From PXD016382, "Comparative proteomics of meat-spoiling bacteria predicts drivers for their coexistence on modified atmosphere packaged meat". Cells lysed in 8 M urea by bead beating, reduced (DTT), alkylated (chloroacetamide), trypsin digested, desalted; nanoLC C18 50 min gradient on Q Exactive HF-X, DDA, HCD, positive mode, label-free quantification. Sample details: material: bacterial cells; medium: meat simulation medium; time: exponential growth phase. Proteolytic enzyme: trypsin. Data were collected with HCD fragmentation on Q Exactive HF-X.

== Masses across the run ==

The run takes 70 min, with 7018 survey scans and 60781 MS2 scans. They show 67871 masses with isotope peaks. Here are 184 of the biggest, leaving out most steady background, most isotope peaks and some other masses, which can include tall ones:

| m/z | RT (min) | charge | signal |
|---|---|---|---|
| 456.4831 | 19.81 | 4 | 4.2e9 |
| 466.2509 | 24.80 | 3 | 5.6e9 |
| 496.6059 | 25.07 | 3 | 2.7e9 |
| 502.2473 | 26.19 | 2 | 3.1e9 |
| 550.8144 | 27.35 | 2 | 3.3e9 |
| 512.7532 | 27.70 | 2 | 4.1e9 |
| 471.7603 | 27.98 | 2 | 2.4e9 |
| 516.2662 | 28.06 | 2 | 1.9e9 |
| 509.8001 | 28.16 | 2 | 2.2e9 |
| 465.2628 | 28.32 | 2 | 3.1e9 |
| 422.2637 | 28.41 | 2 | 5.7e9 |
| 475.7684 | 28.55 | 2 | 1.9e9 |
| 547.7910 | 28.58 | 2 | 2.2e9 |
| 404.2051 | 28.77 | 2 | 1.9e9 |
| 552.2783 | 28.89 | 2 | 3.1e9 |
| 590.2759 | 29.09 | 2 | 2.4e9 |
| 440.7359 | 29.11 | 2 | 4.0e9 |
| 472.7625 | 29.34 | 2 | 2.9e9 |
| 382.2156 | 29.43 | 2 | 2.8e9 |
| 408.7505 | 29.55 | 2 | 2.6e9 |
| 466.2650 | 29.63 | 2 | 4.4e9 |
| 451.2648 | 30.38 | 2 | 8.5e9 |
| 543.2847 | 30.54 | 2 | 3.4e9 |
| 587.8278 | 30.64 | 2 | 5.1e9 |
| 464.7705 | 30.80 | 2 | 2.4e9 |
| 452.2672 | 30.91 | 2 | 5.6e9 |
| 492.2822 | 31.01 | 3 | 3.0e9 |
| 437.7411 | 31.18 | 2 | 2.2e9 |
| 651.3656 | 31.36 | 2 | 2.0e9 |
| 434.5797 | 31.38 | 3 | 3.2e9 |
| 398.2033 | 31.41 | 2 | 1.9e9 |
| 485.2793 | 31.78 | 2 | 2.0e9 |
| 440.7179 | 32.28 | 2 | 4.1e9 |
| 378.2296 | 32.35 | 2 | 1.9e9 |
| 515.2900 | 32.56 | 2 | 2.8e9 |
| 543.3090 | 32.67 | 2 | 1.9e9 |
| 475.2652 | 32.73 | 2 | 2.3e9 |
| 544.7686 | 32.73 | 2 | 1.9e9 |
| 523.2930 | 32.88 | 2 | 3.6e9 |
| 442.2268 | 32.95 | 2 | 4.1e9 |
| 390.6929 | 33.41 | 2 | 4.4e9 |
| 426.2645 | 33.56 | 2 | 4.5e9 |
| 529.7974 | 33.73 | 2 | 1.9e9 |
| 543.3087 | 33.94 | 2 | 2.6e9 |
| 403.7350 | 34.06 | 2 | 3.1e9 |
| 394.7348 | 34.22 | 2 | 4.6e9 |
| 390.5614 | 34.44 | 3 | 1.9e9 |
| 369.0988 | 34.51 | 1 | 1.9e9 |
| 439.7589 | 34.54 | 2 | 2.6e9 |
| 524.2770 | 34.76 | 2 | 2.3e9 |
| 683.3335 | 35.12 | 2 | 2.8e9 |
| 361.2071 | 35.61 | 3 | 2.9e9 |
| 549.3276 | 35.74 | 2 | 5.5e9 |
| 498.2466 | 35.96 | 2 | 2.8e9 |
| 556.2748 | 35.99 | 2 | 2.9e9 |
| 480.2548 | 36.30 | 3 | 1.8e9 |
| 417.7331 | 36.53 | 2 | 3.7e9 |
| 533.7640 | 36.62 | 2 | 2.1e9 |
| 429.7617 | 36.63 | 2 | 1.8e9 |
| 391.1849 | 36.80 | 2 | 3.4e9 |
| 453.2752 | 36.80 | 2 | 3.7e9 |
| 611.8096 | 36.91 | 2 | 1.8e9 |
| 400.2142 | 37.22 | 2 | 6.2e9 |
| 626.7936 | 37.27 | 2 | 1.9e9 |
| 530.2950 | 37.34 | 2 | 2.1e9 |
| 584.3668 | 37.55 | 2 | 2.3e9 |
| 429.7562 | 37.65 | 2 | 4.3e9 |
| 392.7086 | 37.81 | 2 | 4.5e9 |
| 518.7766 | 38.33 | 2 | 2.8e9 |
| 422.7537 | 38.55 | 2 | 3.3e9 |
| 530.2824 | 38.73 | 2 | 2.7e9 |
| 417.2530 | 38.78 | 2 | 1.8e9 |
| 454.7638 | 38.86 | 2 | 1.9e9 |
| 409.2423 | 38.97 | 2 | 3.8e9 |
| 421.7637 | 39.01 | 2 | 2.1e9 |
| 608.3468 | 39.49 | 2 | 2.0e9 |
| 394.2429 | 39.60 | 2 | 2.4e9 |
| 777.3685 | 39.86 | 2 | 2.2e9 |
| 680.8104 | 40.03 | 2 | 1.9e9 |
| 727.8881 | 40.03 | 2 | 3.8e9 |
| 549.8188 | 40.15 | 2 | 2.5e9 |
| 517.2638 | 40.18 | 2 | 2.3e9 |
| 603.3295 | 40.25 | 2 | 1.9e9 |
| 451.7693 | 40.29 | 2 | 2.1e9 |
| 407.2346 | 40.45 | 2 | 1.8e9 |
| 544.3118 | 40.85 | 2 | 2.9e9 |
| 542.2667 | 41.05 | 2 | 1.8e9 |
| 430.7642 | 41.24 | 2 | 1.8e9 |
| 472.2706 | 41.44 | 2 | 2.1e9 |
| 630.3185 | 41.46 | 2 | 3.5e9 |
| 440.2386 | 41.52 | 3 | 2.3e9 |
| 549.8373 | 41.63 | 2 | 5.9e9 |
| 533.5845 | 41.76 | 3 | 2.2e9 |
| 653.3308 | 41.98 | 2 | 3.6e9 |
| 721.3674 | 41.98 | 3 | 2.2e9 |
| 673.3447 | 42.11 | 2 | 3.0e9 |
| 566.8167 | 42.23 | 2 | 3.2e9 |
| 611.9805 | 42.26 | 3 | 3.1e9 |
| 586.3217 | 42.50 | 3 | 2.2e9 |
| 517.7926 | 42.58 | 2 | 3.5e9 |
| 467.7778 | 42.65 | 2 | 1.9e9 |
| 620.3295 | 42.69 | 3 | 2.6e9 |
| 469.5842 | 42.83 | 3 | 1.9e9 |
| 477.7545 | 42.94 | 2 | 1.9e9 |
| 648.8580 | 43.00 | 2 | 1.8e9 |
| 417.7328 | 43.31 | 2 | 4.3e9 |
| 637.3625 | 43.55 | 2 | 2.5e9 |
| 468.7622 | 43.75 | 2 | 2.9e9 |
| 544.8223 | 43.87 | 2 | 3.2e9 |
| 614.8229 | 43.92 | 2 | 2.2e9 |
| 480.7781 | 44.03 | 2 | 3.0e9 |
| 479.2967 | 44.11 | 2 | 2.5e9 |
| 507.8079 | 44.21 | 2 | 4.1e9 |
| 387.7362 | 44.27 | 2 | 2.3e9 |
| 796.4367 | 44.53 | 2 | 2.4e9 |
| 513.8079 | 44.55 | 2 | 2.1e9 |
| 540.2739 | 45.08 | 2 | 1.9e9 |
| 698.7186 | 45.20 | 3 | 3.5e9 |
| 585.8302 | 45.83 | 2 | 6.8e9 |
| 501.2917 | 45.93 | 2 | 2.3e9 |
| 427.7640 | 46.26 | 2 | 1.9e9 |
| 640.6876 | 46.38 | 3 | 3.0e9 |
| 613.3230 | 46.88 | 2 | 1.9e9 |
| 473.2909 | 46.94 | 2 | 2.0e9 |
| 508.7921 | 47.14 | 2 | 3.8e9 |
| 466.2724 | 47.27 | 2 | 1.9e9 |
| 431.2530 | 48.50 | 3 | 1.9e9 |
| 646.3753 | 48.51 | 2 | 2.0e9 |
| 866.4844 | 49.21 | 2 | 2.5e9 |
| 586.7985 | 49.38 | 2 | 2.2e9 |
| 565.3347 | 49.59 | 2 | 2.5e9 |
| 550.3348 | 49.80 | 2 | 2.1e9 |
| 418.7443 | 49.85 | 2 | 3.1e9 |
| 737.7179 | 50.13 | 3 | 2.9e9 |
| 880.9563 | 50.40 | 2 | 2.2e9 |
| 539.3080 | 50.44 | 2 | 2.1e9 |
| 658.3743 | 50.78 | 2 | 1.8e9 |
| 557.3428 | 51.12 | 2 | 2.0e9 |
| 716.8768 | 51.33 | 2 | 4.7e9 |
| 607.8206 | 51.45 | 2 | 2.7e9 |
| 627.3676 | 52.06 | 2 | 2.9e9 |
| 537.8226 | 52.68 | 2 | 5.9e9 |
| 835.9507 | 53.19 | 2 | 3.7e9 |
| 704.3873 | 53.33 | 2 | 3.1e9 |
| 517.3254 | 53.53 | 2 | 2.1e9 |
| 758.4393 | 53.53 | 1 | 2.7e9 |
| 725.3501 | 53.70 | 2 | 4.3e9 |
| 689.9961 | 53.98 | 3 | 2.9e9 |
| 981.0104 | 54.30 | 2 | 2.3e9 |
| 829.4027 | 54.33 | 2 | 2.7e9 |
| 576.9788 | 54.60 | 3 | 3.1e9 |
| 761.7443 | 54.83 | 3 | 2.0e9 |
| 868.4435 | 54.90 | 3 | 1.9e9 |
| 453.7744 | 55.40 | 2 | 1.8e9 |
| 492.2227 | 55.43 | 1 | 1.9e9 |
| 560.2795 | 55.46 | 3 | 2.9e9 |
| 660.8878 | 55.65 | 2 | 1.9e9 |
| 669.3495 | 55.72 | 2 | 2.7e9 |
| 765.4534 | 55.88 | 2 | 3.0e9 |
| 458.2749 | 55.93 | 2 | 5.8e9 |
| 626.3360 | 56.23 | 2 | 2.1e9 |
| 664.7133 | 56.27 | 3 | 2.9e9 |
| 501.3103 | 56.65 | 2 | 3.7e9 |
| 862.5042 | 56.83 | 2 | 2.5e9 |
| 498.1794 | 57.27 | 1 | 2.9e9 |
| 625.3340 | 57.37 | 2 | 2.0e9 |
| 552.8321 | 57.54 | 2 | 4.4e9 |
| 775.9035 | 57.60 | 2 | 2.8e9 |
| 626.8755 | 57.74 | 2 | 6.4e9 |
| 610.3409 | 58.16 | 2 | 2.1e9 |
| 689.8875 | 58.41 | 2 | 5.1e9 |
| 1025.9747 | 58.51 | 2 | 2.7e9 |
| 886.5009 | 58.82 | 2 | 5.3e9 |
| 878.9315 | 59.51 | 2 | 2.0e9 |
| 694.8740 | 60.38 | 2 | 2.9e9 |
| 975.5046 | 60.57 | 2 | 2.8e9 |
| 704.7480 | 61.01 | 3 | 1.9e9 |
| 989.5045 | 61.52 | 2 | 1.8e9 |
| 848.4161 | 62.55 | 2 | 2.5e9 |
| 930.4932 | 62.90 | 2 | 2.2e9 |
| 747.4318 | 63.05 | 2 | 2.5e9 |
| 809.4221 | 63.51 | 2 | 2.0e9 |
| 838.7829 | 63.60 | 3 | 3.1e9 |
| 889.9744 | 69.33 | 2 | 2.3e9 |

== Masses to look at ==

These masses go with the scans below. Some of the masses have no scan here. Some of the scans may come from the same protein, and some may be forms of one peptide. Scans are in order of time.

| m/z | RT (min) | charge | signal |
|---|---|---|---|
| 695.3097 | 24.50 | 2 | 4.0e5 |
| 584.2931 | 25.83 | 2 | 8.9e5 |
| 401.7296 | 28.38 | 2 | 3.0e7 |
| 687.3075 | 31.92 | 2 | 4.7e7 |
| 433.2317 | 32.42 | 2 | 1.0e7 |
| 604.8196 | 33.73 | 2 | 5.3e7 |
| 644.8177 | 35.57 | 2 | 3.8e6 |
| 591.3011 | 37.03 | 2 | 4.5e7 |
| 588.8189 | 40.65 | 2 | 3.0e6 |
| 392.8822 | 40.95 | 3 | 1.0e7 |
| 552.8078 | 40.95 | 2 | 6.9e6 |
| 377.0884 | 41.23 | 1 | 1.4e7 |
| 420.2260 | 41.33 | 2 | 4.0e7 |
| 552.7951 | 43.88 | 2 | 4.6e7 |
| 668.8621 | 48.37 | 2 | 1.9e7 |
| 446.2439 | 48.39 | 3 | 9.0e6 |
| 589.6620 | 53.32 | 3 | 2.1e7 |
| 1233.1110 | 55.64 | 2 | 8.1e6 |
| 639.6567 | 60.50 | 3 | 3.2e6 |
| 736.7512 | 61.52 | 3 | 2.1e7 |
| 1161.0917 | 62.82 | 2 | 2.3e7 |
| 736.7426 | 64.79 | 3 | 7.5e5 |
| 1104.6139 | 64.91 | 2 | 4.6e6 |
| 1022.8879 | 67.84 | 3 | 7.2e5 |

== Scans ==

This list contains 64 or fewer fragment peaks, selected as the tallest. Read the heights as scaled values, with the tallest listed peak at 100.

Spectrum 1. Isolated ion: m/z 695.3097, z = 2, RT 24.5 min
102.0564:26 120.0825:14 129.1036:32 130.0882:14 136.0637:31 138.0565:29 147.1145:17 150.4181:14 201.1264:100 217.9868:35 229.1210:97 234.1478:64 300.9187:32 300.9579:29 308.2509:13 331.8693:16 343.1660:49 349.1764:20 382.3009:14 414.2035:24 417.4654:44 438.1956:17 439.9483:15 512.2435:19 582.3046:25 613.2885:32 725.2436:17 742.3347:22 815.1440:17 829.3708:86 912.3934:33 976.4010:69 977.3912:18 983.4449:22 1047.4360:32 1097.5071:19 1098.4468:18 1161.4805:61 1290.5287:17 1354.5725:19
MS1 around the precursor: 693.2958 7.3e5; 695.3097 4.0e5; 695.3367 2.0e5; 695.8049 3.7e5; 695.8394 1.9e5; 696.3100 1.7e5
Marked peaks:
147.1145 → y1 +K
234.1478 → y2 +S
349.1764 → y3 +D
512.2435 → y4 +Y
613.2885 → y5 +T
742.3347 → y6 +E
829.3708 → y7 +S
976.4010 → y8 +M[Oxidation]
1047.4360 → y9 +A
1161.4805 → y10 +N
1290.5287 → y11 +E
229.1210 → b2 +VE
343.1660 → b3 +N
414.2035 → b4 +A
129.1036 → y1-18
130.0882 → y1-17
983.4449 → y9-64
201.1264 → a2
102.0564 → imm. E
Match: VENAM[Oxidation]SETYDSK (0.90)

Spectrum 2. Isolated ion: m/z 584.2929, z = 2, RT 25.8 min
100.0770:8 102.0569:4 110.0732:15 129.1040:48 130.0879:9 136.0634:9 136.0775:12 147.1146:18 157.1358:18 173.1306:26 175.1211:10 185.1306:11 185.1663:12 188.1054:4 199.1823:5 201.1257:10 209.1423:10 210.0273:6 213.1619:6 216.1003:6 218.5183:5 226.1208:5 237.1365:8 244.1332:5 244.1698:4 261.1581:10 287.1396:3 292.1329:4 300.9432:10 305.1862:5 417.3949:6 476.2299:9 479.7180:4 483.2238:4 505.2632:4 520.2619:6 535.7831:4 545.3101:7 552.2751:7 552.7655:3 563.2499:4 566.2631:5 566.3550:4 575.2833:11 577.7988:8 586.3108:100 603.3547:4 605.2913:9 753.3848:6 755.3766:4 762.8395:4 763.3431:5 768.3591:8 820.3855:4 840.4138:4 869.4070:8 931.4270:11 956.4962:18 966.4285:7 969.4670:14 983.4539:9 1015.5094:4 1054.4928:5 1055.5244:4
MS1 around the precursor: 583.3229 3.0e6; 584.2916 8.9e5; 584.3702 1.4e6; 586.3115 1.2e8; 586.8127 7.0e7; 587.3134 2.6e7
Marked peaks:
147.1146 → y1 +K
261.1581 → y2 +N
605.2913 → y5 +TQD
768.3591 → y6 +Y
869.4070 → y7 +T
983.4539 → y8 +N
1054.4928 → y9 +A
185.1306 → b2 +LA
129.1040 → y1-18
130.0879 → y1-17
244.1332 → y2-17
966.4285 → y8-17
483.2238 → y8-18(2+)
157.1358 → a2
575.2833 → p-18(2+)
287.1396 → internal ANT
136.0775 → imm. Y
Match: LANTYTQDNK (0.99)

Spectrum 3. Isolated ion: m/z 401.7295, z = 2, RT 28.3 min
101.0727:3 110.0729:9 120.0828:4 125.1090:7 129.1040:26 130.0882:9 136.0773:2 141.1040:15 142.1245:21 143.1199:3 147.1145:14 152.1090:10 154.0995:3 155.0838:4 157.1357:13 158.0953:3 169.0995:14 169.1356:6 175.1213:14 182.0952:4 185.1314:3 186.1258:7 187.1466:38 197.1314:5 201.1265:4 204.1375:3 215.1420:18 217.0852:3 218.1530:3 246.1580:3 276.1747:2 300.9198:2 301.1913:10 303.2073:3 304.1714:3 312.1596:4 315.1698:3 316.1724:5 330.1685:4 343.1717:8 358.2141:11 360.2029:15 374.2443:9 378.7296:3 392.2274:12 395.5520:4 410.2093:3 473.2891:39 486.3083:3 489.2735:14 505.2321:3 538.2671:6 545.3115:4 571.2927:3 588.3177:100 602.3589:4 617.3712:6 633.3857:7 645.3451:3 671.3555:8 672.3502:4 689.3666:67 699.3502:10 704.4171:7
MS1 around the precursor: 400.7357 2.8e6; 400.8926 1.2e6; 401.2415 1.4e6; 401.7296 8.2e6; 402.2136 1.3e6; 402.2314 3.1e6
Marked peaks:
175.1213 → y1 +R
246.1580 → y2 +A
360.2029 → y3 +N
473.2891 → y4 +I
588.3177 → y5 +D
689.3666 → y6 +T
215.1420 → b2 +LT
330.1685 → b3 +D
158.0953 → y1-17
571.2927 → y5-17
671.3555 → y6-18
197.1314 → b2-18
312.1596 → b3-18
187.1466 → a2
217.0852 → internal TD
Match: LTDINAR (0.99)

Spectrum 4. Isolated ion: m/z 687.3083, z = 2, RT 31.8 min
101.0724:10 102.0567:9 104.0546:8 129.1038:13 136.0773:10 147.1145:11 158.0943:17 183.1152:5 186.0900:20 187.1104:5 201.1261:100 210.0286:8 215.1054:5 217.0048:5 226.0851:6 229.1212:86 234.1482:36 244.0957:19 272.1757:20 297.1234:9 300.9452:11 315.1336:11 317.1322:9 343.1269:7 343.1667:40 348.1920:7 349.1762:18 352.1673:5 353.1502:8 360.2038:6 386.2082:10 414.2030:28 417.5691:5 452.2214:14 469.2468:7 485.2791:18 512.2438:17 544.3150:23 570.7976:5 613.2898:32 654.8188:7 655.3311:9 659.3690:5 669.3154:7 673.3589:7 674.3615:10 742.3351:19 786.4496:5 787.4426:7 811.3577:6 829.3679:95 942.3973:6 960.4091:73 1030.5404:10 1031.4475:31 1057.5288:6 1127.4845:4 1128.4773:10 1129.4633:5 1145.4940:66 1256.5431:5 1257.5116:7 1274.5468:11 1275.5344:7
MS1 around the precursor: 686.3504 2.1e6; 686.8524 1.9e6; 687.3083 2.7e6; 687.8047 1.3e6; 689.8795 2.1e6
Relative to scan 1, this peptide measures about 16.00 Da lighter. Shared peaks include that scan's b4, y1, y2, y3, y4, y5, y6 and y7. Moved by the same mass: scan 1's y8 to 960.4091, y9 to 1031.4475, y10 to 1145.4940, y11 to 1274.5468.
Marked peaks:
147.1145 → y1 +K
234.1482 → y2 +S
349.1762 → y3 +D
512.2438 → y4 +Y
613.2898 → y5 +T
742.3351 → y6 +E
829.3679 → y7 +S
960.4091 → y8 +M
1031.4475 → y9 +A
1145.4940 → y10 +N
1274.5468 → y11 +E
229.1212 → b2 +VE
343.1667 → b3 +N
414.2030 → b4 +A
129.1038 → y1-18
811.3577 → y7-18
942.3973 → y8-18
1127.4845 → y10-18
1257.5116 → y11-17
201.1261 → a2
386.2082 → a4
158.0943 → internal NA-28
186.0900 → internal NA
226.0851 → internal EN-18
244.0957 → internal EN
297.1234 → internal ENA-18
315.1336 → internal ENA
317.1322 → internal NAM
102.0567 → imm. E
104.0546 → imm. M
136.0773 → imm. Y
Match: VENAMSETYDSK (0.99)
Apparently also in the isolation window: VDQDQIEPVNSK, charge 2, m/z 686.35; its peaks: b2 215.1054, y3 348.1920, y5 544.3150, y6 673.3589, y7 786.4496

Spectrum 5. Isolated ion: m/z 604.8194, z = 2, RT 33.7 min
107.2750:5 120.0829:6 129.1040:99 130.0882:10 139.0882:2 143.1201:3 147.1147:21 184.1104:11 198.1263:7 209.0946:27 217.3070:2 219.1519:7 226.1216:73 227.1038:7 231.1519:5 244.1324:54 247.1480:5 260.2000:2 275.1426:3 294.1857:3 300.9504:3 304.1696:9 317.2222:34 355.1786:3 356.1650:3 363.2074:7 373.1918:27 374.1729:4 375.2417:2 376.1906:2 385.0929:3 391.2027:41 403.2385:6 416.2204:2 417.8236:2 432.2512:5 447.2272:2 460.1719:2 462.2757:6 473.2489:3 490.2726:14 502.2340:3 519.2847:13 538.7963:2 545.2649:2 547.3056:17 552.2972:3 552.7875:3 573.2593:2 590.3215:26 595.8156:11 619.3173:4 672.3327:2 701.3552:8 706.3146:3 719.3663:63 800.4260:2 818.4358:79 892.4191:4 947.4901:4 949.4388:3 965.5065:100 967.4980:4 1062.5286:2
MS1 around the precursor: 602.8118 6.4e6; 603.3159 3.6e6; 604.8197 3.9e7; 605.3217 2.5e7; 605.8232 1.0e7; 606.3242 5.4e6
Marked peaks:
147.1147 → y1 +K
260.2000 → y2 +I
317.2222 → y3 +G
432.2512 → y4 +D
519.2847 → y5 +S
590.3215 → y6 +A
719.3663 → y7 +E
818.4358 → y8 +V
965.5065 → y9 +F
547.3056 → y10(2+) +K
244.1324 → b2 +DK
391.2027 → b3 +F
490.2726 → b4 +V
619.3173 → b5 +E
892.4191 → b8 +ASD
949.4388 → b9 +G
1062.5286 → b10 +I
129.1040 → y1-18
130.0882 → y1-17
701.3552 → y7-18
800.4260 → y8-18
947.4901 → y9-18
538.7963 → y10-17(2+)
226.1216 → b2-18
227.1038 → b2-17
373.1918 → b3-18
374.1729 → b3-17
473.2489 → b4-17
363.2074 → a3
462.2757 → a4
595.8156 → p-18(2+)
219.1519 → internal FV-28
247.1480 → internal FV
375.2417 → internal KFV
376.1906 → internal FVE
447.2272 → internal FVEA
120.0829 → imm. F
Match: DKFVEASDGIK (0.99)

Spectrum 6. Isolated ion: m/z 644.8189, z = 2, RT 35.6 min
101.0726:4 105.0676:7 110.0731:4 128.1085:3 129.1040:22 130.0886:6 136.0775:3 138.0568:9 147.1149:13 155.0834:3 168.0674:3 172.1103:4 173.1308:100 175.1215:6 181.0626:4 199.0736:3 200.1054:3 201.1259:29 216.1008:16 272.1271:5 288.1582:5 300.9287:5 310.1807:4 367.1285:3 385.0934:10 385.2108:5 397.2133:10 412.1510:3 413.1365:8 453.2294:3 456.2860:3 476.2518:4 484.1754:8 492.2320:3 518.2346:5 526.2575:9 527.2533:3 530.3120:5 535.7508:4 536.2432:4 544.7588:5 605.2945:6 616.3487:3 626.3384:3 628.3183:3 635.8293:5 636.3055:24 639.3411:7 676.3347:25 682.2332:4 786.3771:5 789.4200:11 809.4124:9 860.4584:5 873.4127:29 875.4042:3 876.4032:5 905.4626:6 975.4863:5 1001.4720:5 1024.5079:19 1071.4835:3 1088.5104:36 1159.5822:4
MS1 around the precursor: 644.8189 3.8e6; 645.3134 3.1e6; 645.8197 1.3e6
Marked peaks:
147.1149 → y1 +K
310.1807 → y2 +Y
397.2133 → y3 +S
526.2575 → y4 +E
639.3411 → y5 +I
786.3771 → y6 +M[Oxidation]
873.4127 → y7 +S
1001.4720 → y8 +Q
1088.5104 → y9 +S
544.7588 → y9(2+)
201.1259 → b2 +SI
288.1582 → b3 +S
129.1040 → y1-18
130.0886 → y1-17
809.4124 → y7-64
492.2320 → y8-18(2+)
1024.5079 → y9-64
1071.4835 → y9-17
535.7508 → y9-18(2+)
536.2432 → y9-17(2+)
173.1308 → a2
636.3055 → p-17(2+)
216.1008 → internal SQ
101.0726 → imm. Q
136.0775 → imm. Y
Match: SISQSM[Oxidation]IESYK (0.99)

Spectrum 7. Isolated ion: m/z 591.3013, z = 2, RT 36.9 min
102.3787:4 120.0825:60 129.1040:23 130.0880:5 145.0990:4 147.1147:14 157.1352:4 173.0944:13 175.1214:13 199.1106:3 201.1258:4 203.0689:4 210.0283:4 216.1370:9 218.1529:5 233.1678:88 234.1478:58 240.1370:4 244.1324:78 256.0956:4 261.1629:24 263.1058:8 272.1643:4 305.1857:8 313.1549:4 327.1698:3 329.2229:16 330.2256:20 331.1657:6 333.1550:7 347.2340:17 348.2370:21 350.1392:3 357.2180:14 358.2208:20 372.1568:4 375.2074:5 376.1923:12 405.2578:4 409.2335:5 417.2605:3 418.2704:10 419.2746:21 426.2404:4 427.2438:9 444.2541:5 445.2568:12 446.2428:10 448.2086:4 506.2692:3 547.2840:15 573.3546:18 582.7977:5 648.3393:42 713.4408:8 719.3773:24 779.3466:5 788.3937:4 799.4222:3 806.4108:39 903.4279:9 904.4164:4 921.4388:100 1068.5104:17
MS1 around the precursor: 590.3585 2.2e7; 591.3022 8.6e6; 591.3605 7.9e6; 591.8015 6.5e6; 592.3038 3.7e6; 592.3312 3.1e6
Marked peaks:
175.1214 → y1 +R
375.2074 → y3 +AE
446.2428 → y4 +A
648.3393 → y6 +TT
719.3773 → y7 +A
806.4108 → y8 +S
921.4388 → y9 +D
1068.5104 → y10 +F
261.1629 → b2 +LF
376.1923 → b3 +D
788.3937 → y8-18
903.4279 → y9-18
904.4164 → y9-17
233.1678 → a2
145.0990 → internal AT-28
173.0944 → internal AT
203.0689 → internal DS
244.1324 → internal TAA
263.1058 → internal FD
350.1392 → internal FDS
120.0825 → imm. F
Match: LFDSATTAAER (0.99)

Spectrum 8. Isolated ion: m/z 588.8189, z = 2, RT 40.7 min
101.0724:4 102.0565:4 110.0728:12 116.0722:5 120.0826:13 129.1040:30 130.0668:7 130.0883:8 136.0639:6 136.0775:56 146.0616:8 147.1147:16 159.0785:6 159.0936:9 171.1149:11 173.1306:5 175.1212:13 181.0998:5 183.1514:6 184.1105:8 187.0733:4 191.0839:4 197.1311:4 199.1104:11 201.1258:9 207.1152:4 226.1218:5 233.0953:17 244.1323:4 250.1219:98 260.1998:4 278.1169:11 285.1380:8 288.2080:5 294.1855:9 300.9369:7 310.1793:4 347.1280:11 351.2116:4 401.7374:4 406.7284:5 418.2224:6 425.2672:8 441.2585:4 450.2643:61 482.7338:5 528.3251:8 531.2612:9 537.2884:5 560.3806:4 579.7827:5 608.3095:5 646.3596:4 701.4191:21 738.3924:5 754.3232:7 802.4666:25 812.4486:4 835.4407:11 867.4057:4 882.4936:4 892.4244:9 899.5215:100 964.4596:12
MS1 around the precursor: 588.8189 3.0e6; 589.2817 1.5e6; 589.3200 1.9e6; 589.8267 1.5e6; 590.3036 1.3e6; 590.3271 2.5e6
Marked peaks:
175.1212 → y1 +R
288.2080 → y2 +L
425.2672 → y3 +H
701.4191 → y5 +IY
351.2116 → y5(2+)
802.4666 → y6 +T
401.7374 → y6(2+)
899.5215 → y7 +P
450.2643 → y7(2+)
278.1169 → b2 +NY
882.4936 → y7-17
441.2585 → y7-18(2+)
250.1219 → a2
171.1149 → internal PT-28
181.0998 → internal PT-18
199.1104 → internal PT
110.0728 → imm. H
136.0775 → imm. Y
Match: NYPTIYHLR (0.99)

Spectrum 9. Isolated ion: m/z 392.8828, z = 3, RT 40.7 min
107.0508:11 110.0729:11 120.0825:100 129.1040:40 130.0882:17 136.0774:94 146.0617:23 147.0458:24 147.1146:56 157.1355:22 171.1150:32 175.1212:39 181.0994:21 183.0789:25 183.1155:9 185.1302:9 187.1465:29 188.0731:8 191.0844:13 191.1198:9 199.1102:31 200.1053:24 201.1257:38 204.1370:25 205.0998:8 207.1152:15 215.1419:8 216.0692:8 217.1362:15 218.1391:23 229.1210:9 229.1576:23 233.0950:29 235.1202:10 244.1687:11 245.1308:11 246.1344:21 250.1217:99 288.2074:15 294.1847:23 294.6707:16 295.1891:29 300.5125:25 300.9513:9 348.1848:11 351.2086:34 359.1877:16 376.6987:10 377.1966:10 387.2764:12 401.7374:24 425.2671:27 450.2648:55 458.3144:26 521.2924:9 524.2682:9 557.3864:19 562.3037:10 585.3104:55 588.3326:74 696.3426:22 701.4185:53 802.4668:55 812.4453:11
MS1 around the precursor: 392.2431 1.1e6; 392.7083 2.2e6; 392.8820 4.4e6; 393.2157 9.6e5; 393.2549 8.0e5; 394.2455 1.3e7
Same neutral mass as scan 8, in a different charge state and at about the same time. Recurring here: scan 8's y1, y2, y3, y5, y5(2+), y6, y6(2+) and y7(2+).
Marked peaks:
175.1212 → y1 +R
288.2074 → y2 +L
425.2671 → y3 +H
588.3326 → y4 +Y
294.6707 → y4(2+)
701.4185 → y5 +I
351.2086 → y5(2+)
802.4668 → y6 +T
401.7374 → y6(2+)
450.2648 → y7(2+) +P
300.5125 → y7(3+)
250.1217 → a2
110.0729 → imm. H
136.0774 → imm. Y
Match: NYPTIYHLR (0.99)

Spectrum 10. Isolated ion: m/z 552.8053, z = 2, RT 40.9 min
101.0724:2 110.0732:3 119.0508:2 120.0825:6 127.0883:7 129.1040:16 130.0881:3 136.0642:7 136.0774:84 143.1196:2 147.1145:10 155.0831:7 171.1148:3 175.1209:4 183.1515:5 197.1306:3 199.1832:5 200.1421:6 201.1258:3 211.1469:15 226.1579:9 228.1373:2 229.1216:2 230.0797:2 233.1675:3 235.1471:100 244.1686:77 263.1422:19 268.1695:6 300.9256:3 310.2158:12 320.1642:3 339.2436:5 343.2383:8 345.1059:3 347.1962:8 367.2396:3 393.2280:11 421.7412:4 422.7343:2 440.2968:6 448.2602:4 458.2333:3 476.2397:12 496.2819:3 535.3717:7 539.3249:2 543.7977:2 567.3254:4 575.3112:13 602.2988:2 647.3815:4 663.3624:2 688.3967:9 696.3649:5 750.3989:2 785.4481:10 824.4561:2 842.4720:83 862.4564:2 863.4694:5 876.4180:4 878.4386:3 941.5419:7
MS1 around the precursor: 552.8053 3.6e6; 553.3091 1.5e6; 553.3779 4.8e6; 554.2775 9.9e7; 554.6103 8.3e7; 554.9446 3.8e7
Marked peaks:
147.1145 → y1 +K
347.1962 → y3 +AE
476.2397 → y4 +E
575.3112 → y5 +V
688.3967 → y6 +L
785.4481 → y7 +P
393.2280 → y7(2+)
842.4720 → y8 +G
421.7412 → y8(2+)
941.5419 → y9 +V
263.1422 → b2 +YV
320.1642 → b3 +G
129.1040 → y1-18
130.0881 → y1-17
458.2333 → y4-18
824.4561 → y8-18
235.1471 → a2
543.7977 → p-18(2+)
127.0883 → internal GP-28
155.0831 → internal GP
183.1515 → internal PL-28
201.1258 → internal VE-28
211.1469 → internal PL
229.1216 → internal VE
268.1695 → internal GPL
310.2158 → internal PLV
367.2396 → internal VGPL
136.0774 → imm. Y
Match: YVGPLVEAEK (0.99)

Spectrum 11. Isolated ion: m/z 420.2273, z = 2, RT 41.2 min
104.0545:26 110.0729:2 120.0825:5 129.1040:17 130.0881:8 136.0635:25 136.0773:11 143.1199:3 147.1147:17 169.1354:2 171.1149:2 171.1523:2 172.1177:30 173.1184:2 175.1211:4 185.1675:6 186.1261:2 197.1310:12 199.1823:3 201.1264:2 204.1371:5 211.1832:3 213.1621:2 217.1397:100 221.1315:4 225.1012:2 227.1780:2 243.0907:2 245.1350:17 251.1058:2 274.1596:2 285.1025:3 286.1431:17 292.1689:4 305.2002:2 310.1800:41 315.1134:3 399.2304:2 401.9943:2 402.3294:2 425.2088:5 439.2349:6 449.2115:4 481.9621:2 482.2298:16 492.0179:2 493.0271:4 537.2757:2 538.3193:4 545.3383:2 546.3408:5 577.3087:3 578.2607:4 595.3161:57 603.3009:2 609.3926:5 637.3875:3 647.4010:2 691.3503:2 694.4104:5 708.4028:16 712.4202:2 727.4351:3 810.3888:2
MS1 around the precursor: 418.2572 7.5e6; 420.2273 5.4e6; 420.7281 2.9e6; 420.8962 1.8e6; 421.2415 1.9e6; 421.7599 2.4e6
Marked peaks:
147.1147 → y1 +K
310.1800 → y2 +Y
425.2088 → y3 +D
482.2298 → y4 +G
595.3161 → y5 +L
708.4028 → y6 +I
245.1350 → b2 +MI
129.1040 → y1-18
130.0881 → y1-17
292.1689 → y2-18
577.3087 → y5-18
217.1397 → a2
143.1199 → internal LG-28
171.1149 → internal LG
199.1823 → internal IL-28
227.1780 → internal IL
286.1431 → internal LGD
399.2304 → internal ILGD
449.2115 → internal LGDY
104.0545 → imm. M
136.0773 → imm. Y
Match: MILGDYK (0.99)

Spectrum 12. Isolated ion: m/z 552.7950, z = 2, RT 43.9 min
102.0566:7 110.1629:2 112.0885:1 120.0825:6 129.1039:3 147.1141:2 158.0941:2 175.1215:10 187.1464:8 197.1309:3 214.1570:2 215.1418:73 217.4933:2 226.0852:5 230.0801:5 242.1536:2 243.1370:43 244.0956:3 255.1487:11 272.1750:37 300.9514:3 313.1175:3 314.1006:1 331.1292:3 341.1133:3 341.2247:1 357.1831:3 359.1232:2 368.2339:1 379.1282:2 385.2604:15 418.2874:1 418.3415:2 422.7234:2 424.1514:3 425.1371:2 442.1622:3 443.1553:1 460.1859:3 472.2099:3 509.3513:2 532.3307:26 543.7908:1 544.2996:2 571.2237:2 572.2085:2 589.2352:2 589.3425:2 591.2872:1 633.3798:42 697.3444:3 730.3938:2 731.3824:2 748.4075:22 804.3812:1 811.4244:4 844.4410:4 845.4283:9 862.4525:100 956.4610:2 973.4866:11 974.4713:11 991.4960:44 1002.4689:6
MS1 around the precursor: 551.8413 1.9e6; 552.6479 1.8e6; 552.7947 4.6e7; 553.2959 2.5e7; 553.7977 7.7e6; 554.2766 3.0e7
Marked peaks:
175.1215 → y1 +R
272.1750 → y2 +P
385.2604 → y3 +L
532.3307 → y4 +F
633.3798 → y5 +T
748.4075 → y6 +D
862.4525 → y7 +N
991.4960 → y8 +E
243.1370 → b2 +IE
357.1831 → b3 +N
472.2099 → b4 +D
158.0941 → y1-17
255.1487 → y2-17
368.2339 → y3-17
730.3938 → y6-18
731.3824 → y6-17
844.4410 → y7-18
845.4283 → y7-17
422.7234 → y7-18(2+)
973.4866 → y8-18
974.4713 → y8-17
215.1418 → a2
543.7908 → p-18(2+)
226.0852 → internal EN-18
230.0801 → internal ND
244.0956 → internal EN
313.1175 → internal NDT-18
331.1292 → internal NDT
341.1133 → internal END-18
359.1232 → internal END
102.0566 → imm. E
112.0885 → imm. R-17
120.0825 → imm. F
Match: IENDTFLPR (0.99)

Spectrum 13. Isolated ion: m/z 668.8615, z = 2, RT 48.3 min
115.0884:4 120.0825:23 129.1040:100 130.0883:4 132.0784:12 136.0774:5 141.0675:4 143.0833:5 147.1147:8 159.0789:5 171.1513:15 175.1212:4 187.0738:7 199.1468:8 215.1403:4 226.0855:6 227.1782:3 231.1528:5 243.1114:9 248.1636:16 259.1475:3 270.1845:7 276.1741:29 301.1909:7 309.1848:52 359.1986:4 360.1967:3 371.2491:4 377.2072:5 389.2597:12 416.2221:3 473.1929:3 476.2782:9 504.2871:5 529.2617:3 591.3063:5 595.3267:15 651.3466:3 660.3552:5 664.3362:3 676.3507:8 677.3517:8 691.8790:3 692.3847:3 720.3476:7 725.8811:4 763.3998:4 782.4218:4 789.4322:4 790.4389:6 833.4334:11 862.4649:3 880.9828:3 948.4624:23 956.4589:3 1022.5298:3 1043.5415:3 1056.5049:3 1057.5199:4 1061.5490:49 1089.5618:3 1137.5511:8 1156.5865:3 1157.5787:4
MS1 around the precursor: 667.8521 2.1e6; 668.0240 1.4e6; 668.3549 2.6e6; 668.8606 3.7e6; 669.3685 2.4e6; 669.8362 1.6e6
Marked peaks:
147.1147 → y1 +K
248.1636 → y2 +T
377.2072 → y3 +E
476.2782 → y4 +V
591.3063 → y5 +D
720.3476 → y6 +E
833.4334 → y7 +L
948.4624 → y8 +D
1061.5490 → y9 +L
595.3267 → y10(2+) +K
276.1741 → b2 +FK
389.2597 → b3 +L
504.2871 → b4 +D
1089.5618 → b9
129.1040 → y1-18
130.0883 → y1-17
359.1986 → y3-18
1043.5415 → y9-18
259.1475 → b2-17
371.2491 → b3-18
660.3552 → p-17(2+)
473.1929 → internal DLED
120.0825 → imm. F
Match: FKLDLEDVETK (0.99)

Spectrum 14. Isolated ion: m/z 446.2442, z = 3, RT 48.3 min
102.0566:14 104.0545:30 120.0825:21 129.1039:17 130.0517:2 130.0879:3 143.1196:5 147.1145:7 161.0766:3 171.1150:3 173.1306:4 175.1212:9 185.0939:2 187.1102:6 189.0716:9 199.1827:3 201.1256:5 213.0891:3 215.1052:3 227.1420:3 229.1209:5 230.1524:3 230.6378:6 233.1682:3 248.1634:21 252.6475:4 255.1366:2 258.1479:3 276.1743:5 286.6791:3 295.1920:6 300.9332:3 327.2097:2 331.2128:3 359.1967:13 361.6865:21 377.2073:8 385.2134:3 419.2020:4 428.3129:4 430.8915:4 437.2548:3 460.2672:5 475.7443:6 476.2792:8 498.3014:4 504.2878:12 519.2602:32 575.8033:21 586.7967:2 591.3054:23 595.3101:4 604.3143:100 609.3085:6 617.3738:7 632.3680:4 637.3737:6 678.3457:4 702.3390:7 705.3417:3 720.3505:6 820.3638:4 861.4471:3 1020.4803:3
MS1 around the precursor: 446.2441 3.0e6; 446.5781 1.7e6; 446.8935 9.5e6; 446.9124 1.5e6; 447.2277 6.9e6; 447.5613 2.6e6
The same neutral mass as scan 13, in a different charge state and at about the same time. Shared peaks include that scan's b2, b4, y1, y2, y3, y4, y5 and y6.
Marked peaks:
147.1145 → y1 +K
248.1634 → y2 +T
377.2073 → y3 +E
476.2792 → y4 +V
591.3054 → y5 +D
720.3505 → y6 +E
276.1743 → b2 +FK
504.2878 → b4 +LD
252.6475 → b4(2+)
617.3738 → b5 +L
861.4471 → b7 +ED
129.1039 → y1-18
130.0879 → y1-17
230.1524 → y2-18
359.1967 → y3-18
702.3390 → y6-18
586.7967 → b10-18(2+)
102.0566 → imm. E
120.0825 → imm. F
Match: FKLDLEDVETK (0.99)

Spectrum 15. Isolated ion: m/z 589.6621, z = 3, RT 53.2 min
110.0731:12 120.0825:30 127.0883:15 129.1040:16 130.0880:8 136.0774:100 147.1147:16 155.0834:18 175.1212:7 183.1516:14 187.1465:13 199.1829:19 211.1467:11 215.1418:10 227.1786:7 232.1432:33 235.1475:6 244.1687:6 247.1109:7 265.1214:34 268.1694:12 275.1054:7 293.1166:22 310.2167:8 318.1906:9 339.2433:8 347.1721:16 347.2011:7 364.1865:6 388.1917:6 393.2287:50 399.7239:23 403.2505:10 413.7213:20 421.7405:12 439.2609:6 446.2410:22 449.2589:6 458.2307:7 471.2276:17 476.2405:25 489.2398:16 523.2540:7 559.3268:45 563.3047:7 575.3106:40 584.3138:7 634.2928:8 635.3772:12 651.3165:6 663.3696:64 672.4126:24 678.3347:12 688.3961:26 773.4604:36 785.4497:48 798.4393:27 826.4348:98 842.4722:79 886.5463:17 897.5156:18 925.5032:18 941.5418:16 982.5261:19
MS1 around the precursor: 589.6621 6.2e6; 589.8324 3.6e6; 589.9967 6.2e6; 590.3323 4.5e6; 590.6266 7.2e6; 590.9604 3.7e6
Against scan 10, the neutral mass is about 662.37 Da heavier. Shared peaks include scan 10's y4, y5, y6, y7, y7(2+), y8, y8(2+) and y9. Shifted by that mass: that scan's b2 to 925.5032 (b7 here), b3 to 982.5261 (b8 here).
Marked peaks:
147.1147 → y1 +K
476.2405 → y4 +EAE
575.3106 → y5 +V
688.3961 → y6 +L
785.4497 → y7 +P
393.2287 → y7(2+)
842.4722 → y8 +G
421.7405 → y8(2+)
941.5418 → y9 +V
403.2505 → b3 +FRV
663.3696 → b5 +PY
826.4348 → b6 +Y
413.7213 → b6(2+)
925.5032 → b7 +V
982.5261 → b8 +G
129.1040 → y1-18
130.0880 → y1-17
458.2307 → y4-18
635.3772 → a5
798.4393 → a6
897.5156 → a7
127.0883 → internal GP-28
155.0834 → internal GP
183.1516 → internal PL-28
211.1467 → internal PL
268.1694 → internal GPL
310.2167 → internal PLV
439.2609 → internal PLVE
120.0825 → imm. F
136.0774 → imm. Y
Match: FRVPYYVGPLVEAEK (0.99)

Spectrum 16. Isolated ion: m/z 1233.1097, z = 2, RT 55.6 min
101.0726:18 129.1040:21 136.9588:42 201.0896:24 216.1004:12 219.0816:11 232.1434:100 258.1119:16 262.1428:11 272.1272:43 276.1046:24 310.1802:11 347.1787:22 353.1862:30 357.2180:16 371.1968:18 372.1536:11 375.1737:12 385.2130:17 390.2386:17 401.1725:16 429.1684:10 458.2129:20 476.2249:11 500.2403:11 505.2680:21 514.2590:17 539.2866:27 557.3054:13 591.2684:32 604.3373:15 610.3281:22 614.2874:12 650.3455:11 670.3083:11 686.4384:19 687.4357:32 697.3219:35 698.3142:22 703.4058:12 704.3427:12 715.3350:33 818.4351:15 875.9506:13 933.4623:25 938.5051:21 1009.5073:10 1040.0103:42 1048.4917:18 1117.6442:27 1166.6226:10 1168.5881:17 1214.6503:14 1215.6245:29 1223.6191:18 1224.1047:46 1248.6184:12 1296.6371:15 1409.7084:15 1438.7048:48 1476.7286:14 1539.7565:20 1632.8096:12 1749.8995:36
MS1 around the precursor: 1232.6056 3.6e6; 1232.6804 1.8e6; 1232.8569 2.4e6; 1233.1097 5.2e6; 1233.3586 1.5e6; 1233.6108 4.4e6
Marked peaks:
262.1428 → y2 +DK
390.2386 → y3 +K
505.2680 → y4 +D
604.3373 → y5 +V
703.4058 → y6 +V
818.4351 → y7 +D
933.4623 → y8 +D
1438.7048 → y12
1539.7565 → y13 +T
1749.8995 → y15 +PI
371.1968 → b3 +ELQ
500.2403 → b4 +E
614.2874 → b5 +N
715.3350 → b6 +T
129.1040 → y1-18
353.1862 → b3-18
697.3219 → b6-18
698.3142 → b6-17
1224.1047 → p-17(2+)
372.1536 → internal QEN
101.0726 → imm. Q
Match: ELQENTPITPFNFDDVVDKDK as its M+1 isotope (0.99)

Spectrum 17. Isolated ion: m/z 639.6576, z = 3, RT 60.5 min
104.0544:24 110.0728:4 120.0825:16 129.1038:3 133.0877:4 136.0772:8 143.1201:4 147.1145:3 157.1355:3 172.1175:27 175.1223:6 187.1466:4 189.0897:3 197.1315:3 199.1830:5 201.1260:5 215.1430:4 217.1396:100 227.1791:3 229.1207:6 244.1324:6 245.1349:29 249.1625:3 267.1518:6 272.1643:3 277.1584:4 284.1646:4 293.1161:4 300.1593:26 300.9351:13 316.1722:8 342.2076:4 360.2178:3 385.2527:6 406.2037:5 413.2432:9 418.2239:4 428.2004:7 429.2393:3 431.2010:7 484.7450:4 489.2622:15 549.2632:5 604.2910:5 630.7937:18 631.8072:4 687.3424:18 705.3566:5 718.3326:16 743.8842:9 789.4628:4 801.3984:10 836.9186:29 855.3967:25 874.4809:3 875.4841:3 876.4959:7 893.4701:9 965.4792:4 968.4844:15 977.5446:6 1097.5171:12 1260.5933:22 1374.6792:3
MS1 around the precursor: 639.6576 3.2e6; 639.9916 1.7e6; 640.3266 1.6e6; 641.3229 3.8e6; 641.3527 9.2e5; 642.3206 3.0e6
Marked peaks:
175.1223 → y1 +R
418.2239 → y3 +GW
489.2622 → y4 +A
604.2910 → y5 +D
718.3326 → y6 +N
855.3967 → y7 +H
428.2004 → y7(2+)
968.4844 → y8 +L
484.7450 → y8(2+)
1097.5171 → y9 +E
549.2632 → y9(2+)
1260.5933 → y10 +Y
630.7937 → y10(2+)
687.3424 → y11(2+) +I
743.8842 → y12(2+) +I
801.3984 → y13(2+) +D
836.9186 → y14(2+) +A
245.1349 → b2 +ML
316.1722 → b3 +A
431.2010 → b4 +D
217.1396 → a2
199.1830 → internal II-28
201.1260 → internal DI-28
227.1791 → internal II
229.1207 → internal DI
249.1625 → internal IY-28
277.1584 → internal IY
293.1161 → internal YE
300.1593 → internal LAD
342.2076 → internal DII
406.2037 → internal IYE
413.2432 → internal LADI
104.0544 → imm. M
110.0728 → imm. H
136.0772 → imm. Y
Match: MLADIIYELHNDAGWR (0.99)

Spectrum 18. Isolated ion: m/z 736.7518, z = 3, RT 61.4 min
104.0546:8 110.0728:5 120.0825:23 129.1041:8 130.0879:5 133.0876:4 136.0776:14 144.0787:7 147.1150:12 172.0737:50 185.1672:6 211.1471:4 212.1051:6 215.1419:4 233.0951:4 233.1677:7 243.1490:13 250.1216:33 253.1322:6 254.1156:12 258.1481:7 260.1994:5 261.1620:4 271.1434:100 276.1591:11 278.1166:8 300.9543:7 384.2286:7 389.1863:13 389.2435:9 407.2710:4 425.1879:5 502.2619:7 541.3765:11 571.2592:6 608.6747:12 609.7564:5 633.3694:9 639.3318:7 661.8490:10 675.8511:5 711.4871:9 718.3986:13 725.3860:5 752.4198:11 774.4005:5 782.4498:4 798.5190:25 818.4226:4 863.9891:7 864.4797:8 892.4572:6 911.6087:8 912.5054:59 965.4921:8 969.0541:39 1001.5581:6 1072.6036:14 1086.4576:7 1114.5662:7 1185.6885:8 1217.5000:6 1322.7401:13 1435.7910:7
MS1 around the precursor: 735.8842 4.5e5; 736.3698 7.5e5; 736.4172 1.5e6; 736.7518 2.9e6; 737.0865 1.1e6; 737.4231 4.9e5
Marked peaks:
147.1150 → y1 +K
276.1591 → y2 +E
389.2435 → y3 +I
1001.5581 → y8
1072.6036 → y9 +A
1185.6885 → y10 +L
1322.7401 → y11 +H
782.4498 → y13(2+) +QL
863.9891 → y14(2+) +Y
912.5054 → y15(2+) +P
969.0541 → y16(2+) +L
172.0737 → b2 +NG
271.1434 → b3 +V
384.2286 → b4 +L
129.1041 → y1-18
130.0879 → y1-17
258.1481 → y2-18
253.1322 → b3-18
254.1156 → b3-17
144.0787 → a2
243.1490 → a3
211.1471 → internal LP
389.1863 → internal PYQ
639.3318 → internal PYQLH
752.4198 → internal PYQLHL
110.0728 → imm. H
136.0776 → imm. Y
Match: NGVLPYQLHLAELEQIIEK as its M+1 isotope (0.99)

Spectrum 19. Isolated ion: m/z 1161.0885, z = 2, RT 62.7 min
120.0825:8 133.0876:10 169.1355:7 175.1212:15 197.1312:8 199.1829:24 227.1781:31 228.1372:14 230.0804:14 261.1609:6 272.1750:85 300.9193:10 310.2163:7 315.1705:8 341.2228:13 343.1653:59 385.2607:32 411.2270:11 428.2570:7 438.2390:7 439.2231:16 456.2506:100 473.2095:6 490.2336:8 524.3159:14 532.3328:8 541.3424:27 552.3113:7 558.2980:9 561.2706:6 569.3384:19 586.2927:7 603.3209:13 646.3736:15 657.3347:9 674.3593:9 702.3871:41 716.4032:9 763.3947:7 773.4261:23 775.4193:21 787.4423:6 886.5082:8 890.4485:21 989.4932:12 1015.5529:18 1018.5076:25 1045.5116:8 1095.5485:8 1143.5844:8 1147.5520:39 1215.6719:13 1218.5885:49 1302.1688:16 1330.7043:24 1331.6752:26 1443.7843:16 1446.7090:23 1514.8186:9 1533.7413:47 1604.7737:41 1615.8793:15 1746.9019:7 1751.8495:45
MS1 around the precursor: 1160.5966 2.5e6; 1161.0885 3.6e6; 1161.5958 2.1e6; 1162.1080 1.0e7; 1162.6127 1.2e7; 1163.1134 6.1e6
Marked peaks:
175.1212 → y1 +R
272.1750 → y2 +P
385.2607 → y3 +L
532.3328 → y4 +F
646.3736 → y5 +N
775.4193 → y6 +E
890.4485 → y7 +D
1018.5076 → y8 +Q
1147.5520 → y9 +E
1218.5885 → y10 +A
1331.6752 → y11 +L
1446.7090 → y12 +D
1533.7413 → y13 +S
1604.7737 → y14 +A
1751.8495 → y15 +F
227.1781 → b2 +LL
341.2228 → b3 +N
456.2506 → b4 +D
569.3384 → b5 +I
716.4032 → b6 +F
787.4423 → b7 +A
657.3347 → y11-18(2+)
438.2390 → b4-18
439.2231 → b4-17
552.3113 → b5-17
199.1829 → a2
428.2570 → a4
541.3424 → a5
228.1372 → internal LN
230.0804 → internal ND
261.1609 → internal IF
343.1653 → internal LND
490.2336 → internal NDIF
120.0825 → imm. F
Match: LLNDIFASDLAEQDENFLPR as its M+1 isotope (0.99)

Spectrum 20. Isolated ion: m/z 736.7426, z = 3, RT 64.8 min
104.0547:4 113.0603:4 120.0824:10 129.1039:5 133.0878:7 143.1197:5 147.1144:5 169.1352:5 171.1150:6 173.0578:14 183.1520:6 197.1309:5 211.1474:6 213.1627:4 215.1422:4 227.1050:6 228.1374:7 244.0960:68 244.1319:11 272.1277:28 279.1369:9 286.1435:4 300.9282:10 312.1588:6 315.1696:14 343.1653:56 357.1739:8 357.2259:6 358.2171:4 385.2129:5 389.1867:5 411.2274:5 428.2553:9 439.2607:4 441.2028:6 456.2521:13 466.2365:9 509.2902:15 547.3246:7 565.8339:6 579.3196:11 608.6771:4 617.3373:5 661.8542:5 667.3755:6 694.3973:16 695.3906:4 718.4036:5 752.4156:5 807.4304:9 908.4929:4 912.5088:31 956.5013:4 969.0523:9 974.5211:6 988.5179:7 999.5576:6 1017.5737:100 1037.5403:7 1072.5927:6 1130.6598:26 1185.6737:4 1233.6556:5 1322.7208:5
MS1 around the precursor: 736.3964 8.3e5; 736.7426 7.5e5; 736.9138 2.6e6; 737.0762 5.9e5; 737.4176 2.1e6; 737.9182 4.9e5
Marked peaks:
147.1144 → y1 +K
1072.5927 → y9
1185.6737 → y10 +L
912.5088 → y15(2+)
969.0523 → y16(2+) +L
173.0578 → b2 +N[Deamidated]G
272.1277 → b3 +V
385.2129 → b4 +L
129.1039 → y1-18
428.2553 → y7-17(2+)
244.1319 → a3
Match: N[Deamidated]GVLPYQLHLAELEQIIEK (0.85)

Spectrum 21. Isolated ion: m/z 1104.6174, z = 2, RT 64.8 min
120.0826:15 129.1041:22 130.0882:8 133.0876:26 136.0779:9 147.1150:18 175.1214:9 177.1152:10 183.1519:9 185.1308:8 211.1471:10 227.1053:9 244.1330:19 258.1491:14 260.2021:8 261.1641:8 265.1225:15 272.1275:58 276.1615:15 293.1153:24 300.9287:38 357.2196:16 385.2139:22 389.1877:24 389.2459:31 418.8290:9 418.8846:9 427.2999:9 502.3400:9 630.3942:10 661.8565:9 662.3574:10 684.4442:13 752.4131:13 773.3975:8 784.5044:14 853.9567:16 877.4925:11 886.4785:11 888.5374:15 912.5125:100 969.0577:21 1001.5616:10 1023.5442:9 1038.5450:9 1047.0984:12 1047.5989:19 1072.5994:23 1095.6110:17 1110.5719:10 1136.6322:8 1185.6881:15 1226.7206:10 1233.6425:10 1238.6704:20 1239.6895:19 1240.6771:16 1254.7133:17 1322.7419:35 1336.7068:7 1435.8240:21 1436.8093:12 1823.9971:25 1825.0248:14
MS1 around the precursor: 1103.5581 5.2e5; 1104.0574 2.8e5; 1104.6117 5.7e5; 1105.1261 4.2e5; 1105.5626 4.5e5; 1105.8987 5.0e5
Same neutral mass as scan 20, at another charge and at about the same time. Shared peaks include that scan's b3, b4, y1, y9, y10, y15(2+) and y16(2+).
Marked peaks:
147.1150 → y1 +K
276.1615 → y2 +E
389.2459 → y3 +I
502.3400 → y4 +I
630.3942 → y5 +Q
1001.5616 → y8 +ELE
1072.5994 → y9 +A
1185.6881 → y10 +L
1322.7419 → y11 +H
1435.8240 → y12 +L
1823.9971 → y15 +PYQ
912.5125 → y15(2+)
969.0577 → y16(2+) +L
1047.0984 → y18(2+) +GV
272.1275 → b3 +N[Deamidated]GV
385.2139 → b4 +L
773.3975 → b7 +PYQ
886.4785 → b8 +L
1023.5442 → b9 +H
1136.6322 → b10 +L
1336.7068 → b12 +AE
853.9567 → b15(2+) +LEQ
129.1041 → y1-18
130.0882 → y1-17
258.1491 → y2-18
244.1330 → a3
357.2196 → a4
1095.6110 → p-18(2+)
183.1519 → internal LP-28
185.1308 → internal LA
211.1471 → internal LP
389.1877 → internal PYQ
136.0779 → imm. Y
1047.5989 → y18(2+) iso1
Match: N[Deamidated]GVLPYQLHLAELEQIIEK (0.98)

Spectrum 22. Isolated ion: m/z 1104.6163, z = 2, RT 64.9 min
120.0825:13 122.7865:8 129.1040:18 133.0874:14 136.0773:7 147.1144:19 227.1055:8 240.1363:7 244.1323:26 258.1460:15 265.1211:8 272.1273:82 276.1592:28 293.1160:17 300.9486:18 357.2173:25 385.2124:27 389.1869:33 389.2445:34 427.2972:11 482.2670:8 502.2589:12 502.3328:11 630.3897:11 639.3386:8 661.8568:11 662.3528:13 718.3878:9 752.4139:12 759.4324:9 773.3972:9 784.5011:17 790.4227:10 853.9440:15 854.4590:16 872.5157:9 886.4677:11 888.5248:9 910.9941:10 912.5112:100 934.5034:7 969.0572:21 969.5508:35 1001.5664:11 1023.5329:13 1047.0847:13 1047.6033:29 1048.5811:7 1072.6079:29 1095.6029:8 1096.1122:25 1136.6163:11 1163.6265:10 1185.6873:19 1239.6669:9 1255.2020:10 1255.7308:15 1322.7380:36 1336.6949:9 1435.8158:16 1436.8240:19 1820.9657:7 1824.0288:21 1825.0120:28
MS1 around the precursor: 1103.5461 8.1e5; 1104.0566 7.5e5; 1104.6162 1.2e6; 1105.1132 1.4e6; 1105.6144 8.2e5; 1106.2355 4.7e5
The same precursor as scan 21 and at about the same time. Shared peaks include scan 21's y9, y10, y11, y12, y15, y15(2+), y16(2+) and y18(2+).
Marked peaks:
147.1144 → y1 +K
276.1592 → y2 +E
389.2445 → y3 +I
502.3328 → y4 +I
630.3897 → y5 +Q
759.4324 → y6 +E
872.5157 → y7 +L
1001.5664 → y8 +E
1072.6079 → y9 +A
1185.6873 → y10 +L
1322.7380 → y11 +H
1435.8158 → y12 +L
1824.0288 → y15 +PYQ
912.5112 → y15(2+)
969.0572 → y16(2+) +L
1047.0847 → y18(2+) +GV
272.1273 → b3 +N[Deamidated]GV
385.2124 → b4 +L
482.2670 → b5 +P
773.3972 → b7 +YQ
886.4677 → b8 +L
1023.5329 → b9 +H
1136.6163 → b10 +L
1336.6949 → b12 +AE
853.9440 → b15(2+) +LEQ
129.1040 → y1-18
258.1460 → y2-18
244.1323 → a3
357.2173 → a4
1095.6029 → p-18(2+)
1096.1122 → p-17(2+)
389.1869 → internal PYQ
752.4139 → internal PYQLHL
136.0773 → imm. Y
969.5508 → y16(2+) iso1
1436.8240 → y12 iso1
Match: N[Deamidated]GVLPYQLHLAELEQIIEK (0.98)

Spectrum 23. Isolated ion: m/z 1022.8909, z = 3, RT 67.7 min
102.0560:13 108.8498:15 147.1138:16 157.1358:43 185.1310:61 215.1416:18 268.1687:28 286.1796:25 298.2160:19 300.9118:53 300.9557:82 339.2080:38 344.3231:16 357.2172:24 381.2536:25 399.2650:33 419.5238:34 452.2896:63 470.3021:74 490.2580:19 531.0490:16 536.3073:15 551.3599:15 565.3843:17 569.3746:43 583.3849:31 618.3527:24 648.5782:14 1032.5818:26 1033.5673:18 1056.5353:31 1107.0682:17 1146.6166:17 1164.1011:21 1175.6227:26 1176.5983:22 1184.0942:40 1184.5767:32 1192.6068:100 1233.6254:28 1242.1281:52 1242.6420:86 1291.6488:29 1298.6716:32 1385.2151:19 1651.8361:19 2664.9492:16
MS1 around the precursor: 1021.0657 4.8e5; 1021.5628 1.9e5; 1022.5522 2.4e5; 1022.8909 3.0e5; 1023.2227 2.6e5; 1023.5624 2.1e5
Marked peaks:
147.1138 → y1 +K
490.2580 → y4 +DEV
618.3527 → y5 +K
1175.6227 → y10
1651.8361 → y14
1056.5353 → y18(2+)
1107.0682 → y19(2+) +T
1164.1011 → y20(2+) +N
1192.6068 → y21(2+) +G
1242.1281 → y22(2+) +V
1298.6716 → y23(2+) +L
185.1310 → b2 +AI
298.2160 → b3 +L
399.2650 → b4 +T
470.3021 → b5 +A
583.3849 → b6 +L
357.2172 → y3-18
1184.0942 → y21-17(2+)
1233.6254 → y22-17(2+)
381.2536 → b4-18
452.2896 → b5-18
565.3843 → b6-18
157.1358 → a2
215.1416 → internal LT
268.1687 → internal LTA-18
286.1796 → internal LTA
102.0560 → imm. E
Match: AILTALVGNTANFQTIFDLSDLEKDEVK as its M+1 isotope (0.90)

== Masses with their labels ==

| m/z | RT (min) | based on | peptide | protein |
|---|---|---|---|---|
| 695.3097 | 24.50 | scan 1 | VENAM[Oxidation]SETYDSK | cas9 |
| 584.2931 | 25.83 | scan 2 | LANTYTQDNK | cas9 |
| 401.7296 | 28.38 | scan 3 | LTDINAR | cas9 |
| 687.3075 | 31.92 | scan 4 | VENAMSETYDSK | cas9 |
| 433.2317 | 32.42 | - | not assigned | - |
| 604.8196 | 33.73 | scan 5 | DKFVEASDGIK | a variant or close relative of cas9 |
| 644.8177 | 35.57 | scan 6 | SISQSM[Oxidation]IESYK | cas9 |
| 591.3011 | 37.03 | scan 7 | LFDSATTAAER | cas9 |
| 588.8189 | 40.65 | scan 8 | NYPTIYHLR | cas9 |
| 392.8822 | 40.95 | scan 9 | NYPTIYHLR | cas9 |
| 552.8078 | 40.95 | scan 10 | YVGPLVEAEK | cas9 |
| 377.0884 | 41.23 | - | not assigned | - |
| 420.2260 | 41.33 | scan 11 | MILGDYK | cas9 |
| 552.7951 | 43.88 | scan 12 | IENDTFLPR | a variant or close relative of cas9 |
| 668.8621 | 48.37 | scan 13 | FKLDLEDVETK | cas9 |
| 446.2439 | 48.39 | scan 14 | FKLDLEDVETK | cas9 |
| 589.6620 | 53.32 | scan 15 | FRVPYYVGPLVEAEK | cas9 |
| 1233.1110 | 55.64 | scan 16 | ELQENTPITPFNFDDVVDKDK as its M+1 isotope | cas9 |
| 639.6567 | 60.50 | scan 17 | MLADIIYELHNDAGWR | a variant or close relative of cas9 |
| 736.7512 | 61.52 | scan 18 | NGVLPYQLHLAELEQIIEK as its M+1 isotope | cas9 |
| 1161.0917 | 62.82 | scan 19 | LLNDIFASDLAEQDENFLPR as its M+1 isotope | cas9 |
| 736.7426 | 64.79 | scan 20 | N[Deamidated]GVLPYQLHLAELEQIIEK | cas9 |
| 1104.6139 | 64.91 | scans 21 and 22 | N[Deamidated]GVLPYQLHLAELEQIIEK | cas9 |
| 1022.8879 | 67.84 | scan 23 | AILTALVGNTANFQTIFDLSDLEKDEVK as its M+1 isotope | a variant or close relative of cas9 |

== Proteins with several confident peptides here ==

- Scans 1, 2, 3, 4, 5, 6, 7, 8, 9, 10, 11, 12, 13, 14, 15, 16, 17, 18, 19, 20, 21, 22 and 23: 17 peptides of CRISPR-associated endonuclease Cas9 (cas9, A0A9Q3SXR2) or of its close relatives.